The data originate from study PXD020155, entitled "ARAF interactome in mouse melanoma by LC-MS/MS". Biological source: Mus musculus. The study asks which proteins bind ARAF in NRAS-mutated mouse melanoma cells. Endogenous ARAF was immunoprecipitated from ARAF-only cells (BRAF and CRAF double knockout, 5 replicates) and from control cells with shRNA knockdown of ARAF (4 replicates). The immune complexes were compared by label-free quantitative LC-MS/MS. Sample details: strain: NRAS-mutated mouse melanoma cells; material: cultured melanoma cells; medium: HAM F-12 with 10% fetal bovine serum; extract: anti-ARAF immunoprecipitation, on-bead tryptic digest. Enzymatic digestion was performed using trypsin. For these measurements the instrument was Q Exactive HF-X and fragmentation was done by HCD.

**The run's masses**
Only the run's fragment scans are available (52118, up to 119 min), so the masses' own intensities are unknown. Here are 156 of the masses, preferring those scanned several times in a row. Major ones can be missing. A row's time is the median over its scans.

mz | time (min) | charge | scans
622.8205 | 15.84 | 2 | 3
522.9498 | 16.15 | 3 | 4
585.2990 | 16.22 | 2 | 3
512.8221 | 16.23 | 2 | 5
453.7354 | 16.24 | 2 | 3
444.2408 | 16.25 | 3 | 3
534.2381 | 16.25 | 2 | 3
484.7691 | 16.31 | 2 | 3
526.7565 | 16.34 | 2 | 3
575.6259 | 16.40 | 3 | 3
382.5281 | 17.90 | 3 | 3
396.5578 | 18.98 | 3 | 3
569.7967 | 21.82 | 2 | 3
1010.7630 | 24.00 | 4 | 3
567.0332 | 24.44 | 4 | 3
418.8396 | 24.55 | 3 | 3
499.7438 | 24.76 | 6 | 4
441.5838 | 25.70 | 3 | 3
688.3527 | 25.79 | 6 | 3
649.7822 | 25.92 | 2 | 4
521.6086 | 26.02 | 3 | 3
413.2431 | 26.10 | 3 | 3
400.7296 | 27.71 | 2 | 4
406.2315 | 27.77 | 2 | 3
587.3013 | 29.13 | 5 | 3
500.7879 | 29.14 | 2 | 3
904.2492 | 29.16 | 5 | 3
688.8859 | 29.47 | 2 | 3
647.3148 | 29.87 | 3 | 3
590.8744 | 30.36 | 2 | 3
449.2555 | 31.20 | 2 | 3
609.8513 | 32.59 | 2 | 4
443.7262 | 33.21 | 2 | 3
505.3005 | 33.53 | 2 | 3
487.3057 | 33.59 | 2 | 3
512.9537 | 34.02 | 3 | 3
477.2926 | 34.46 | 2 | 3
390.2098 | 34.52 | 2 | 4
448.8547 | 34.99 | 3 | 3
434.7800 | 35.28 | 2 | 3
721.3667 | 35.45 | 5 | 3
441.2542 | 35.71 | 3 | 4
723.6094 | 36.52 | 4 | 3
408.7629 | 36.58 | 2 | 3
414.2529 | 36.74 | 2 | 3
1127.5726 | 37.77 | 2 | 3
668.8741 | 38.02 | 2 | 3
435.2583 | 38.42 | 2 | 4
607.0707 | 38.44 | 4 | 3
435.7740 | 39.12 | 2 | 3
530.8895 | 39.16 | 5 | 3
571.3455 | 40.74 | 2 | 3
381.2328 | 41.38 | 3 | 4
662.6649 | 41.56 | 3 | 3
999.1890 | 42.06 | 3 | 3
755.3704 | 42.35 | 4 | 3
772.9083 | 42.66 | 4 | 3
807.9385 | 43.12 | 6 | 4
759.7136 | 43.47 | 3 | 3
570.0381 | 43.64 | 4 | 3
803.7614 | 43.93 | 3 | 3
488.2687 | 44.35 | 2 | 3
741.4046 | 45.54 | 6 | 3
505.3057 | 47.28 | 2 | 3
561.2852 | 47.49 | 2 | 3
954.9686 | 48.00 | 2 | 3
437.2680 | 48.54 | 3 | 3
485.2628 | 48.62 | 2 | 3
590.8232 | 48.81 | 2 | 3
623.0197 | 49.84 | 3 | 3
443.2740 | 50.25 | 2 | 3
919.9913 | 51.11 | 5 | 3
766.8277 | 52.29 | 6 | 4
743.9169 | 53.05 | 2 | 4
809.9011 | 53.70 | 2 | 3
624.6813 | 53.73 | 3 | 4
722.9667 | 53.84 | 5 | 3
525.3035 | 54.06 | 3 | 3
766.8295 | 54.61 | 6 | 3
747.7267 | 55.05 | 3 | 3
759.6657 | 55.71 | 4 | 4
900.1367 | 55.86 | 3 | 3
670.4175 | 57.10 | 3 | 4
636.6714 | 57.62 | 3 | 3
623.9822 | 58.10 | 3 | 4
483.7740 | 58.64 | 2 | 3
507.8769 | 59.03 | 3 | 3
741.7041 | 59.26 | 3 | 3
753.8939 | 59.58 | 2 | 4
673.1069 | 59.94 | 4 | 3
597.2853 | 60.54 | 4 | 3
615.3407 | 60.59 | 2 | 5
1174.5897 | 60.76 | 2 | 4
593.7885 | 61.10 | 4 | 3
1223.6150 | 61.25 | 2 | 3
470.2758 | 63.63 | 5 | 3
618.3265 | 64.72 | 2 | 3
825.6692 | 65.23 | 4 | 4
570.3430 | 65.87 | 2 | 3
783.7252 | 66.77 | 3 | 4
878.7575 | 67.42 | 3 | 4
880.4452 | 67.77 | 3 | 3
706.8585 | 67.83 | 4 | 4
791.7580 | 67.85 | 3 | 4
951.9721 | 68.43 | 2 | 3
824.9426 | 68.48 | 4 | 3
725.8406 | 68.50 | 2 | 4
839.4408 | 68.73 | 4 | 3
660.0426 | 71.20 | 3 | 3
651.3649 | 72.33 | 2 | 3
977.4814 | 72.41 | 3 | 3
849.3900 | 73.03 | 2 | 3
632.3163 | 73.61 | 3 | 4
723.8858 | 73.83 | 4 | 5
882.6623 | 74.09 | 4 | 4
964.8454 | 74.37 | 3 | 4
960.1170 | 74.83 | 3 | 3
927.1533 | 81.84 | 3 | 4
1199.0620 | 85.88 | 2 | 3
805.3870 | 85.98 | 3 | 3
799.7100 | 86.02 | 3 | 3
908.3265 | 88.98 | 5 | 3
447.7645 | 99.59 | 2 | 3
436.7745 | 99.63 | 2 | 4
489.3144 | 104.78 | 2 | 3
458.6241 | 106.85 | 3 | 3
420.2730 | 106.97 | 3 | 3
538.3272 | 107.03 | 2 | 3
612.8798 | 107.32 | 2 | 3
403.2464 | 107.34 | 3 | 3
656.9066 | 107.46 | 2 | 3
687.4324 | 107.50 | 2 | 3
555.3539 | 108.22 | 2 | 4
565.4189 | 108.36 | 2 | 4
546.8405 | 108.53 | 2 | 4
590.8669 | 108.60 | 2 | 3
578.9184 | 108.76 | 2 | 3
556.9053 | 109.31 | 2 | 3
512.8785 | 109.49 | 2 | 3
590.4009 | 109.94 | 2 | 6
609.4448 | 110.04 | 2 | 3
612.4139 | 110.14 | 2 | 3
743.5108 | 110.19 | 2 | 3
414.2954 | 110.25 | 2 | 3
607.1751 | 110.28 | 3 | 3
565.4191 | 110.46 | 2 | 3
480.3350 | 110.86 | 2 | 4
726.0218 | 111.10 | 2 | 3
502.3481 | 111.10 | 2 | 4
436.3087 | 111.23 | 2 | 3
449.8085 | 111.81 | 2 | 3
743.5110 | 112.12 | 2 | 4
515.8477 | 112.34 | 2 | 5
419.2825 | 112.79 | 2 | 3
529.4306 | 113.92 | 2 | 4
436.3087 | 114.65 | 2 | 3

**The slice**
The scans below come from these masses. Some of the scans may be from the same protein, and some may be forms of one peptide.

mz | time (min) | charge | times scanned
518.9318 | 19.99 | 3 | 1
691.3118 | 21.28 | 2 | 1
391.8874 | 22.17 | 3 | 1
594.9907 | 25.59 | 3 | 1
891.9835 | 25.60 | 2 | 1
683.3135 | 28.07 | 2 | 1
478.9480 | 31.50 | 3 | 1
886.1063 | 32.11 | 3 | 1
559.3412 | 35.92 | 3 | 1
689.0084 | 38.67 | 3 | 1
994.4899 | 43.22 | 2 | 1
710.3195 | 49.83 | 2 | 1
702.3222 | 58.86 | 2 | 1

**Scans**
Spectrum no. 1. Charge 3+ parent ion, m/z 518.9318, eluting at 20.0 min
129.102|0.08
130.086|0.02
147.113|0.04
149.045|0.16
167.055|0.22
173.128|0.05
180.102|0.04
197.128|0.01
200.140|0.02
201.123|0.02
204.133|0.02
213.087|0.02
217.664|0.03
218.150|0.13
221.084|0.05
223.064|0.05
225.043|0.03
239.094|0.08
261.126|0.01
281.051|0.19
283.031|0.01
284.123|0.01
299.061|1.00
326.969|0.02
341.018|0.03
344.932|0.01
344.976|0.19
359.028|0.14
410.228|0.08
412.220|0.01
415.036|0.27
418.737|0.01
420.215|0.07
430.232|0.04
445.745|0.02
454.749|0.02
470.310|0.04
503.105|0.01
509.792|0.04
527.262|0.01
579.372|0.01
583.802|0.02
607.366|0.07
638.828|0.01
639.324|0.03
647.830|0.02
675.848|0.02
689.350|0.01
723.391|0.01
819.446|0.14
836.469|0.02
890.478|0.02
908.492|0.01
Leading candidate: LM[Oxidation]QLVDHRGGGGGGGK (fairly high)
Peak annotations: 129.10: y1-H2O+, 130.09: y1-NH3+, 147.11: y1+, 197.13: b2-CH4SO+, 204.13: y2+, 261.13: b2+, 420.22: y10++, 527.26: y12++, 583.80: y13++, 638.83: y14-H2O++, 639.32: y14-NH3++, 647.83: b13++
Probably co-isolated: SLLRHPDAK (2+), giving 201.12: b2+, 218.15: y2+, 430.23: y4+, 470.31: b4+, 607.37: b5+, 723.39: y6+, 819.45: b7+, 836.47: y7+, 890.48: b8+

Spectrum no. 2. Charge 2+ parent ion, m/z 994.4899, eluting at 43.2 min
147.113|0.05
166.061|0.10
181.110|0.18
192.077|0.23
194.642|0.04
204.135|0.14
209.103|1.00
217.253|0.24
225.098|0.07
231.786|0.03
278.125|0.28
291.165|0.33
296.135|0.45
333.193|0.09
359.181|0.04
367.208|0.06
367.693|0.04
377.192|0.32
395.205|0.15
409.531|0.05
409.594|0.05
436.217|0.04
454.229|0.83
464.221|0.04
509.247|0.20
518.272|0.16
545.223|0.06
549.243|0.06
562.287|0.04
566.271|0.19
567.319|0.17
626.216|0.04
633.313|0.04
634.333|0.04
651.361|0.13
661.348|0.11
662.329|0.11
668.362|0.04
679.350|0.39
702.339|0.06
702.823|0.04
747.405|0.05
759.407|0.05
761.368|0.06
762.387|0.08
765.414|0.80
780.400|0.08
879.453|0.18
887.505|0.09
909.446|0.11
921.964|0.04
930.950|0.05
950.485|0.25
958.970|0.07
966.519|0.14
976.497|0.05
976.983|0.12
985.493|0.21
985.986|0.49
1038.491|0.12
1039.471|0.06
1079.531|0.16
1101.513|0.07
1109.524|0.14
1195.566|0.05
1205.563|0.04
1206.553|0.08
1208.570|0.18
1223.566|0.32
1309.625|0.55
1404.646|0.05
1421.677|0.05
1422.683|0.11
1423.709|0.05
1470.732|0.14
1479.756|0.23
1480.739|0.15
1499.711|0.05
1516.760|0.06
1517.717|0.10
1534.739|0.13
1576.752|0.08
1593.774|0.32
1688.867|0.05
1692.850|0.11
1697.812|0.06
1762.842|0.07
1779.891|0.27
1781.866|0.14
Leading candidate: AHSVNGITEEANPTIYSGK (high)
Peak annotations: 147.11: y1+, 181.11: a2+, 204.14: y2+, 209.10: b2+, 225.10: internal-HS, 278.13: b3-H2O+, 291.17: y3+, 296.14: b3+, 367.21: a4+, 377.19: b4-H2O+, 395.21: b4+, 436.22: y4-H2O+, 454.23: y4+, 509.25: b5+, 549.24: b6-NH3+, 562.29: internal-PTIYS, 566.27: b6+, 567.32: y5+, 651.36: a7+, 661.35: b7-H2O+, 662.33: b7-NH3+, 668.36: y6+, 679.35: b7+, 702.34: b14-H2O++, 702.82: b14-NH3++, 747.41: y7-H2O+, 762.39: b8-H2O+, 765.41: y7+, 780.40: b8+, 879.45: y8+, 909.45: b9+, 950.49: y9+, 958.97: y18++, 985.49: parent-H2O++, 985.99: parent-NH3++, 1038.49: b10+, 1079.53: y10+, 1109.52: b11+, 1195.57: a12+, 1205.56: b12-H2O+, 1206.55: b12-NH3+, 1208.57: y11+, 1223.57: b12+, 1309.63: y12+, 1404.65: b14-NH3+, 1421.68: b14+, 1422.68: y13+, 1479.76: y14+, 1516.76: b15-H2O+, 1517.72: b15-NH3+, 1534.74: b15+, 1576.75: y15-NH3+, 1593.77: y15+, 1692.85: y16+, 1697.81: b16+, 1762.84: y17-NH3+, 1779.89: y17+

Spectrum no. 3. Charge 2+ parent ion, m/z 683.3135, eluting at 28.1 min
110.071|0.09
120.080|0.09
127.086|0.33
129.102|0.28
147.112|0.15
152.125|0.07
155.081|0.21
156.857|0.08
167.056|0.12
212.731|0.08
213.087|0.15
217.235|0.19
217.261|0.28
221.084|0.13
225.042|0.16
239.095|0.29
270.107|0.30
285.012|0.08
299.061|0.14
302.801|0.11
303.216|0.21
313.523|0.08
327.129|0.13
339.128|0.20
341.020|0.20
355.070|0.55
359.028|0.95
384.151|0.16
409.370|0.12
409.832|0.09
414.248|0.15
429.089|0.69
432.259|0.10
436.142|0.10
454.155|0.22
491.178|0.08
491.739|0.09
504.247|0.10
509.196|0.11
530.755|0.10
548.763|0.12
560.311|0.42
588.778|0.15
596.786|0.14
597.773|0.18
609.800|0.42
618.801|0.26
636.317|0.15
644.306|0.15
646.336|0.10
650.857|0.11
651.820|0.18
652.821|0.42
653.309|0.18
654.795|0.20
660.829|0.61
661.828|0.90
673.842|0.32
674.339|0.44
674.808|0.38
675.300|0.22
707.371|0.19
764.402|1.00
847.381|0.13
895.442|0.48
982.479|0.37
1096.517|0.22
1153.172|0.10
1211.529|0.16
Leading candidate: GPDNSMGFGAERK (high)
Peak annotations: 120.08: imm F, 127.09: a2+, 129.10: y1-H2O+, 147.11: y1+, 155.08: b2+, 270.11: b3+, 303.22: y2+, 327.13: internal-PDN, 384.15: b4+, 414.25: y3-H2O+, 432.26: y3+, 454.16: b5-NH3+, 491.74: y9++, 548.76: y10++, 560.31: y5+, 597.77: y11-NH3++, 654.80: y12++, 674.81: parent-NH3++, 707.37: y6+, 764.40: y7+, 895.44: y8+, 982.48: y9+, 1096.52: y10+, 1211.53: y11+

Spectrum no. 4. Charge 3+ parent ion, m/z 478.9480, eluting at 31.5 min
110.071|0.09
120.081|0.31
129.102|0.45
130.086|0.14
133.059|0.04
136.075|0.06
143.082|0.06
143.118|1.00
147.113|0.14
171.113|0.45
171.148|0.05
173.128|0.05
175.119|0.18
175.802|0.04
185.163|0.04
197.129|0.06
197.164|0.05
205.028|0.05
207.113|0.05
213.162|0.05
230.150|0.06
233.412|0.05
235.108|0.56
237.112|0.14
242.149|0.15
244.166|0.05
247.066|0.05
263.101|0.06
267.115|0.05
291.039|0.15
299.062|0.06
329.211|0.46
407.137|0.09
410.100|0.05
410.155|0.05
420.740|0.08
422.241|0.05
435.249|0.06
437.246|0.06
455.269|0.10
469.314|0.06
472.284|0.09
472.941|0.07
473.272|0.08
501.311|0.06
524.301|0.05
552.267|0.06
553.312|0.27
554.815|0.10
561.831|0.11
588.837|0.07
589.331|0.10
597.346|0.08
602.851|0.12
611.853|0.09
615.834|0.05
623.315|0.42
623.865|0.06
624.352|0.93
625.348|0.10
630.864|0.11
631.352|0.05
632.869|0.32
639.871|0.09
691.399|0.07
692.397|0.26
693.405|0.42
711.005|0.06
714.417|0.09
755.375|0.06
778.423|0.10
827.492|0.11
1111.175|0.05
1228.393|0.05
Leading candidate: AVAAPRPDRLVNR (high)
Peak annotations: 143.08: internal-AA, 143.12: a2+, 171.11: b2+, 175.12: y1+, 185.16: internal-LV-CO, 213.16: internal-LV, 242.15: b3+, 329.21: y5++, 435.25: y7++, 455.27: y12+++, 472.94: parent-H2O+++, 473.27: parent-NH3+++, 501.31: y4+, 524.30: b10++, 553.31: y9-NH3++, 561.83: y9++, 588.84: y10-NH3++, 597.35: y10++, 623.87: y11-H2O++, 624.35: y11-NH3++, 630.86: b12++, 632.87: y11++, 778.42: b8+

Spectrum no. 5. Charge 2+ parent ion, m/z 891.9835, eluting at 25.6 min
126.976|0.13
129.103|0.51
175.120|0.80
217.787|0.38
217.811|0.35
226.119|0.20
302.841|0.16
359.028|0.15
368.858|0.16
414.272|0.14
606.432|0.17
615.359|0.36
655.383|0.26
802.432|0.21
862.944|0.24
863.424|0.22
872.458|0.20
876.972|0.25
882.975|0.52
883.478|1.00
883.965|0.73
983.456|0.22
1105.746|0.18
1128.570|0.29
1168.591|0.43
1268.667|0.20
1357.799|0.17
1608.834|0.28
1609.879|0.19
Leading candidate: ISQAVRQQQEQQLAR (fairly high)
Peak annotations: 175.12: y1+, 615.36: y5+, 655.38: b6+, 872.46: y7+, 882.98: parent-H2O++, 883.48: parent-NH3++, 1128.57: y9+, 1168.59: b10+, 1608.83: b14+

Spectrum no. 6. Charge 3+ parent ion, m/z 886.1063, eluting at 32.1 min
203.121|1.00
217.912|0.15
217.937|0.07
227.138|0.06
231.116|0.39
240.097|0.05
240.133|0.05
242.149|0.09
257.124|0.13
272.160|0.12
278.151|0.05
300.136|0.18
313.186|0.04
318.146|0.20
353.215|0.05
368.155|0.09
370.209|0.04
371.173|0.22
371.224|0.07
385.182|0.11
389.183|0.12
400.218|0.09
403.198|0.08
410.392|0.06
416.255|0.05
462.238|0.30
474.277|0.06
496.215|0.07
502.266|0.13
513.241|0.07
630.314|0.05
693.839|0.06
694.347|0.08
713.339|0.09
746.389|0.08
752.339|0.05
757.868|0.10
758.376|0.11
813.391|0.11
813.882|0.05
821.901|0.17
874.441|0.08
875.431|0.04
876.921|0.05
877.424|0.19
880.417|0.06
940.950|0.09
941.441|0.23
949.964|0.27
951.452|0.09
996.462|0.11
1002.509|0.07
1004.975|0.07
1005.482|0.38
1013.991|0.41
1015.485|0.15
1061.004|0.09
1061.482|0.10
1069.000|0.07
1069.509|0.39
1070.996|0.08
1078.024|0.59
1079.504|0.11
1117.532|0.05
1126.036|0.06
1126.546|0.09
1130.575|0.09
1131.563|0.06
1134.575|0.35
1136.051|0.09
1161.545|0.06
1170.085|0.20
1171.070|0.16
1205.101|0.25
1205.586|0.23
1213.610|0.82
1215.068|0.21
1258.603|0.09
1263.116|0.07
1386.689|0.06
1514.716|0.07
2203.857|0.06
Leading candidate: MVSALQQQQQQQQQQQRQPSMK (high)
Peak annotations: 203.12: a2+, 231.12: b2+, 242.15: internal-LQ, 257.12: internal-QQ, 272.16: internal-SAL, 278.15: y2+, 300.14: b3-H2O+, 313.19: internal-ALQ, 318.15: b3+, 370.21: internal-LQQ, 371.17: b4-H2O+, 371.22: internal-VSAL, 385.18: internal-QQQ, 389.18: b4+, 400.22: internal-SALQ, 462.24: y4+, 502.27: b5+, 513.24: internal-QQQQ, 630.31: b6+, 693.84: y11++, 746.39: y6+, 757.87: y12++, 758.38: b7+, 813.39: y13-NH3++, 821.90: y13++, 874.44: y7+, 876.92: y14-H2O++, 877.42: y14-NH3++, 880.42: parent-NH3+++, 940.95: y15-H2O++, 941.44: y15-NH3++, 949.96: y15++, 1002.51: y8+, 1004.98: y16-H2O++, 1005.48: y16-NH3++, 1013.99: y16++, 1069.00: y17-H2O++, 1069.51: y17-NH3++, 1078.02: y17++, 1126.04: y18-NH3++, 1126.55: y18-NH3++ 13C, 1130.58: y9+, 1134.58: y18++, 1161.55: y19-NH3++, 1170.09: y19++, 1205.10: y20-NH3++, 1213.61: y20++, 1258.60: y10+, 1263.12: y21++, 1386.69: y11+, 1514.72: y12+

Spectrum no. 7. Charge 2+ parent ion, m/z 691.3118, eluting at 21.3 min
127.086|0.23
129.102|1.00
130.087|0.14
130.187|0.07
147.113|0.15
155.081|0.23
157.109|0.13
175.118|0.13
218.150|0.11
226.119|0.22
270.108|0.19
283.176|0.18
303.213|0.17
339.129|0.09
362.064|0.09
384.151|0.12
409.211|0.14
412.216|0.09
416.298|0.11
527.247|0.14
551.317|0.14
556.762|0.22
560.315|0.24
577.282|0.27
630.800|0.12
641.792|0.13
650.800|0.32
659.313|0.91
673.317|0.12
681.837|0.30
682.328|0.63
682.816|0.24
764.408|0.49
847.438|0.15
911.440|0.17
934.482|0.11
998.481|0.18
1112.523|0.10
Relative to scan 3, this peptide measures about 16.00 Da heavier. Recurring here: that scan's b2+, b3+, b4+, y1+, y2+, y5+ and y7+. Moved by the same mass, divided by the ion's charge: that scan's y8+ to 911.44, y9+ to 998.48, y10+ to 1112.52, y10++ to 556.76.
Leading candidate: GPDNSM[Oxidation]GFGAERK (high)
Peak annotations: 127.09: a2+, 129.10: y1-H2O+, 130.09: y1-NH3+, 147.11: y1+, 155.08: b2+, 270.11: b3+, 303.21: y2+, 384.15: b4+, 556.76: y10++, 560.32: y5+, 659.31: parent-CH4SO++, 764.41: y7+, 847.44: y8-CH4SO+, 911.44: y8+, 998.48: y9+, 1112.52: y10+

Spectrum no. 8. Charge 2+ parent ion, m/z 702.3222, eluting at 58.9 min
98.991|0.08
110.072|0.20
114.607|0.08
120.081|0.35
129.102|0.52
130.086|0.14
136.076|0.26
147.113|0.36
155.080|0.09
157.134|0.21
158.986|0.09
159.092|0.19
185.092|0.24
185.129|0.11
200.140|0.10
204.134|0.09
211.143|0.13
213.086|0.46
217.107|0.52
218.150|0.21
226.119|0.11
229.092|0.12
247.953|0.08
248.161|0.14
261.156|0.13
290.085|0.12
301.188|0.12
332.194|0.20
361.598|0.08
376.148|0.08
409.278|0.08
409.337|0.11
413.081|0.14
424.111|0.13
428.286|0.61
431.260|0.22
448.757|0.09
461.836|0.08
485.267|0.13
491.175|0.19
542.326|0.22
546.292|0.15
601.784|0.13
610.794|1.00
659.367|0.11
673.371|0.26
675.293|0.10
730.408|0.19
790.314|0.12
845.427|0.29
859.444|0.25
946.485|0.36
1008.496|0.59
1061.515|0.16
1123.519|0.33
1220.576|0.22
Leading candidate: GGNNDSWMNPLAK (high)
Peak annotations: 129.10: y1-H2O+, 130.09: y1-NH3+, 147.11: y1+, 159.09: imm W, 200.14: y2-H2O+, 218.15: y2+, 229.09: b3+, 428.29: y4+, 542.33: y5+, 673.37: y6+, 859.44: y7+, 946.49: y8+, 1061.52: y9+
Probably co-isolated: LAPDYDALDVANK (2+), giving 185.13: b2+, 261.16: y2+, 332.19: y3+, 431.26: y4+, 546.29: y5+, 659.37: y6+, 730.41: y7+, 1008.50: y9+, 1123.52: y10+, 1220.58: y11+

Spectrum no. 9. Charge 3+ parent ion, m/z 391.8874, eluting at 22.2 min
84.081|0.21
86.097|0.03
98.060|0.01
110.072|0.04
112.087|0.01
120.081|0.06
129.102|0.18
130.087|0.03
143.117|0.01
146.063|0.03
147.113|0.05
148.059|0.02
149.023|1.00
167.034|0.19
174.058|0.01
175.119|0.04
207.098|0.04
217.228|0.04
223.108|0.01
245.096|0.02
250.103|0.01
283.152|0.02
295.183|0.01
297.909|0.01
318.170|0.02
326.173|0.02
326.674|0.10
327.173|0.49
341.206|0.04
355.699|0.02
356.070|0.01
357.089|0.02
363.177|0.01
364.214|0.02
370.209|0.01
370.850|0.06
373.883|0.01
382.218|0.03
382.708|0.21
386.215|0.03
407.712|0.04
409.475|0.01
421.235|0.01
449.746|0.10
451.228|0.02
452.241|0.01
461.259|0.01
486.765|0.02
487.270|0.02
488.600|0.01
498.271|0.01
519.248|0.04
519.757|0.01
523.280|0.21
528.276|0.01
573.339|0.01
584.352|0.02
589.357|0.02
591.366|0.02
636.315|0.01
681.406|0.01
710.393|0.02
Leading candidate: KFGNPGERLR (fairly high)
Peak annotations: 84.08: imm K-NH3, 86.10: imm L/I, 112.09: imm R-NH3, 120.08: imm F, 175.12: y1+, 355.70: y6-NH3++, 364.21: y6++, 386.22: parent-NH3+++, 421.24: y7++, 449.75: y8++, 523.28: y9++, 710.39: y6-NH3+

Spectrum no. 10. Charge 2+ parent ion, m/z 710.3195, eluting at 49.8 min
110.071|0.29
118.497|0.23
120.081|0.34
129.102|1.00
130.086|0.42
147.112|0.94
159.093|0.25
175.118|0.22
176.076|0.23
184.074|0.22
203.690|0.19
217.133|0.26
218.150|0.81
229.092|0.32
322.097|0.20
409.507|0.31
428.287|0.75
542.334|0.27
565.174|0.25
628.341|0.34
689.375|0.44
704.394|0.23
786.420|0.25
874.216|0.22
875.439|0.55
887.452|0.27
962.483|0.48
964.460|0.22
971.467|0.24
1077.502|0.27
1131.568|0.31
Against scan 8, the neutral mass is about 15.99 Da heavier. Recurring here: scan 8's b3+, y1+, y2+, y4+ and y5+. Shifted by that mass: scan 8's y6+ to 689.38, y7+ to 875.44, y8+ to 962.48, y9+ to 1077.50.
Leading candidate: GGNNDSWM[Oxidation]NPLAK (high)
Peak annotations: 129.10: y1-H2O+, 130.09: y1-NH3+, 147.11: y1+, 159.09: imm W, 218.15: y2+, 229.09: b3+, 428.29: y4+, 542.33: y5+, 689.38: y6+, 875.44: y7+, 962.48: y8+, 1077.50: y9+

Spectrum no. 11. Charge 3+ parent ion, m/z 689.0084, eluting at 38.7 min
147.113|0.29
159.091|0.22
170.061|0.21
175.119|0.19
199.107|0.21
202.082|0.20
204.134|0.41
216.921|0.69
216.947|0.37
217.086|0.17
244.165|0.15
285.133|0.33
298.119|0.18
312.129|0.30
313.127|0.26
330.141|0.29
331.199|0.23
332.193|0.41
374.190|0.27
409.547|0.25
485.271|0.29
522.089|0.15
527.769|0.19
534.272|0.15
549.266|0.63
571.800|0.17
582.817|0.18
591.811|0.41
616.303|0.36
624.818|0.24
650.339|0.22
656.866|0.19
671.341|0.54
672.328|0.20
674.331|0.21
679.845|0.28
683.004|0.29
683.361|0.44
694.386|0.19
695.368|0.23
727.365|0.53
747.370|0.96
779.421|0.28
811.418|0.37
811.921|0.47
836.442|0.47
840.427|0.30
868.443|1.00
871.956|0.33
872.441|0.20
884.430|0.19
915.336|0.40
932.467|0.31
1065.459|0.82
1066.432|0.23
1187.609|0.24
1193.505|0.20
Leading candidate: NSQGGPAPREPNLPTPM[Oxidation]TGK (fairly high)
Peak annotations: 147.11: y1+, 202.08: b2+, 204.13: y2+, 312.13: b3-H2O+, 330.14: b3+, 374.19: y7++, 485.27: y5-CH4SO+, 527.77: y10-NH3++, 549.27: y5+, 683.00: parent-H2O+++, 747.37: y7+, 779.42: y15-CH4SO++, 811.42: y15++, 811.92: y15++ 13C, 836.44: y17-CH4SO++, 868.44: y17++, 932.47: y18++

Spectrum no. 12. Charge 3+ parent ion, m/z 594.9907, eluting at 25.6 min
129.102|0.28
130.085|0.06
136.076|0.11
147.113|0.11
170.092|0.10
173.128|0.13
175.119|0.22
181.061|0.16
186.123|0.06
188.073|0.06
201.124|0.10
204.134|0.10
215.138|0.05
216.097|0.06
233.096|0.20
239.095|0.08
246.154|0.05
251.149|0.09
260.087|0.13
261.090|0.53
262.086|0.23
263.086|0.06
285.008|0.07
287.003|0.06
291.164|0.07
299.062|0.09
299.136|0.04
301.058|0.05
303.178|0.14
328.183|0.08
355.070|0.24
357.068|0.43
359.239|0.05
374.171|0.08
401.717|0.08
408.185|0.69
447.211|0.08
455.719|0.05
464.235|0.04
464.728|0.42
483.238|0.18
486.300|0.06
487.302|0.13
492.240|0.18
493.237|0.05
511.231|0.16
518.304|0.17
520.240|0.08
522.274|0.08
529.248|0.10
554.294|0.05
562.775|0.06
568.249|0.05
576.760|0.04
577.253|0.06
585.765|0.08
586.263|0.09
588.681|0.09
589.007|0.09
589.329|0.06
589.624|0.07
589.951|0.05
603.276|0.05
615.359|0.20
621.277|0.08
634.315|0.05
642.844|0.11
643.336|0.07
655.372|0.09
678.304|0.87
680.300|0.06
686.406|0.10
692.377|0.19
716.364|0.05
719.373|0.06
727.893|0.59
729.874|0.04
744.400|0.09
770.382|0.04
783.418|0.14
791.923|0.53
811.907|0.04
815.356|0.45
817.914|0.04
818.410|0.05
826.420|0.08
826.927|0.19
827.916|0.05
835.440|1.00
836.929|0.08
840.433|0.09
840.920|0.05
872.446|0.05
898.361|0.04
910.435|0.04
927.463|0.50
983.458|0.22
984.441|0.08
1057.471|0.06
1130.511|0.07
Same neutral mass as scan 5, at another charge and at about the same time. Shared peaks include that scan's y1+, y5+ and y7+.
Leading candidate: ISQAVRQQQEQQLAR (high)
Peak annotations: 173.13: a2+, 175.12: y1+, 201.12: b2+, 246.15: y2+, 359.24: y3+, 487.30: y4+, 615.36: y5+, 642.84: y10++, 692.38: y11++, 719.37: y12-NH3++, 727.89: y12++, 744.40: y6+, 783.42: y13-NH3++, 791.92: y13++, 826.93: y14-NH3++, 835.44: y14++, 872.45: y7+

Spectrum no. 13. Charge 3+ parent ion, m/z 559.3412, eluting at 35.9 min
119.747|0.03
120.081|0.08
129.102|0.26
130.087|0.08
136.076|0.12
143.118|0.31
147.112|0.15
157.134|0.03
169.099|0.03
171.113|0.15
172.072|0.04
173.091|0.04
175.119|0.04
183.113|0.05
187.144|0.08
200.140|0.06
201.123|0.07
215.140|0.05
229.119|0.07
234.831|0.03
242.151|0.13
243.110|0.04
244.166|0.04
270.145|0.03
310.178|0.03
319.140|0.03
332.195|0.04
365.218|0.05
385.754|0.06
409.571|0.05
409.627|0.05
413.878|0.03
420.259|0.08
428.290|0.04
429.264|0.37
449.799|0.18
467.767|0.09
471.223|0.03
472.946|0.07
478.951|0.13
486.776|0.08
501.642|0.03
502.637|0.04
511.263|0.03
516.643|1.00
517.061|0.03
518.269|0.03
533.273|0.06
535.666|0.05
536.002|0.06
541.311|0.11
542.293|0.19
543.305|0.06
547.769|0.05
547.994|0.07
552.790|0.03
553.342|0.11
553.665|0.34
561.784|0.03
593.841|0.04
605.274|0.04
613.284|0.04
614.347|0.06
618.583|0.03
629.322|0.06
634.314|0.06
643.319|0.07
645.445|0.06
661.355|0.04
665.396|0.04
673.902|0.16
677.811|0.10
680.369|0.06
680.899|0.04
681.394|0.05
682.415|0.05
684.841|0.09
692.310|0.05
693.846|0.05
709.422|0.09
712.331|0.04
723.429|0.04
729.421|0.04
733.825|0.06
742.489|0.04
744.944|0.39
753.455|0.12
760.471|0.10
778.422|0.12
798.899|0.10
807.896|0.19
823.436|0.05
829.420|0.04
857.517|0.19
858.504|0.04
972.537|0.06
Compared with scan 4, the neutral mass is about 241.18 Da heavier. Shared peaks include that scan's b2+, b3+ and b8+. Moved by the same mass, divided by the ion's charge: that scan's y4+ to 742.49 (y6+ here), y5++ to 449.80 (y7++ here), y9++ to 682.42 (y11++ here), y11++ to 753.46 (y13++ here).
Leading candidate: AVAAPRPDRLVNRLK (high)
Peak annotations: 129.10: y1-H2O+, 130.09: y1-NH3+, 143.12: a2+, 147.11: y1+, 171.11: b2+, 200.14: y3-NH3++, 242.15: b3+, 332.20: b7++, 449.80: y7++, 467.77: b9++, 502.64: y13+++, 553.34: parent-H2O+++, 553.67: parent-NH3+++, 673.90: y11-NH3++, 682.42: y11++, 709.42: y12-NH3++, 742.49: y6+, 744.94: y13-NH3++, 753.46: y13++, 778.42: b8+

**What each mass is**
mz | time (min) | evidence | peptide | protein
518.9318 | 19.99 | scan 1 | LM[Oxidation]QLVDHRGGGGGGGK | a variant or close relative of Ddx17
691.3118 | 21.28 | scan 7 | GPDNSM[Oxidation]GFGAERK | Csde1
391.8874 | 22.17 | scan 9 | KFGNPGERLR | Ddx17
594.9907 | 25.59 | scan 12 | ISQAVRQQQEQQLAR | Tnrc6b
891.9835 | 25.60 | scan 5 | ISQAVRQQQEQQLAR | Tnrc6b
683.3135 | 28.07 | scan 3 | GPDNSMGFGAERK | Csde1
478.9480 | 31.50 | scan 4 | AVAAPRPDRLVNR | Csde1
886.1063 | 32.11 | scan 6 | MVSALQQQQQQQQQQQRQPSMK | Tnrc6b
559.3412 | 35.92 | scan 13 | AVAAPRPDRLVNRLK | Csde1
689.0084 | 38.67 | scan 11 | NSQGGPAPREPNLPTPM[Oxidation]TGK | Tnrc6b
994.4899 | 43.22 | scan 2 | AHSVNGITEEANPTIYSGK | Csde1
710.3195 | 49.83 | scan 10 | GGNNDSWM[Oxidation]NPLAK | Tnrc6b
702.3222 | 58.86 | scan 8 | GGNNDSWMNPLAK | Tnrc6b

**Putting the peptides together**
- Scans 1 and 9: 2 peptides of Probable ATP-dependent RNA helicase DDX17 (Ddx17, Q501J6) or of its close relatives.
- Scans 2, 3, 4, 7 and 13: 4 peptides of Cold shock domain-containing protein E1 (Csde1, Q91W50). These scans cover residues 582-600, 744-758 and 778-790 of its 798 residues.
- Scans 5, 6, 8, 10, 11 and 12: 4 peptides of Trinucleotide repeat-containing gene 6B protein (Tnrc6b, Q8BKI2). These scans cover residues 947-966, 1086-1098 and 1275-1311 of its 1810 residues.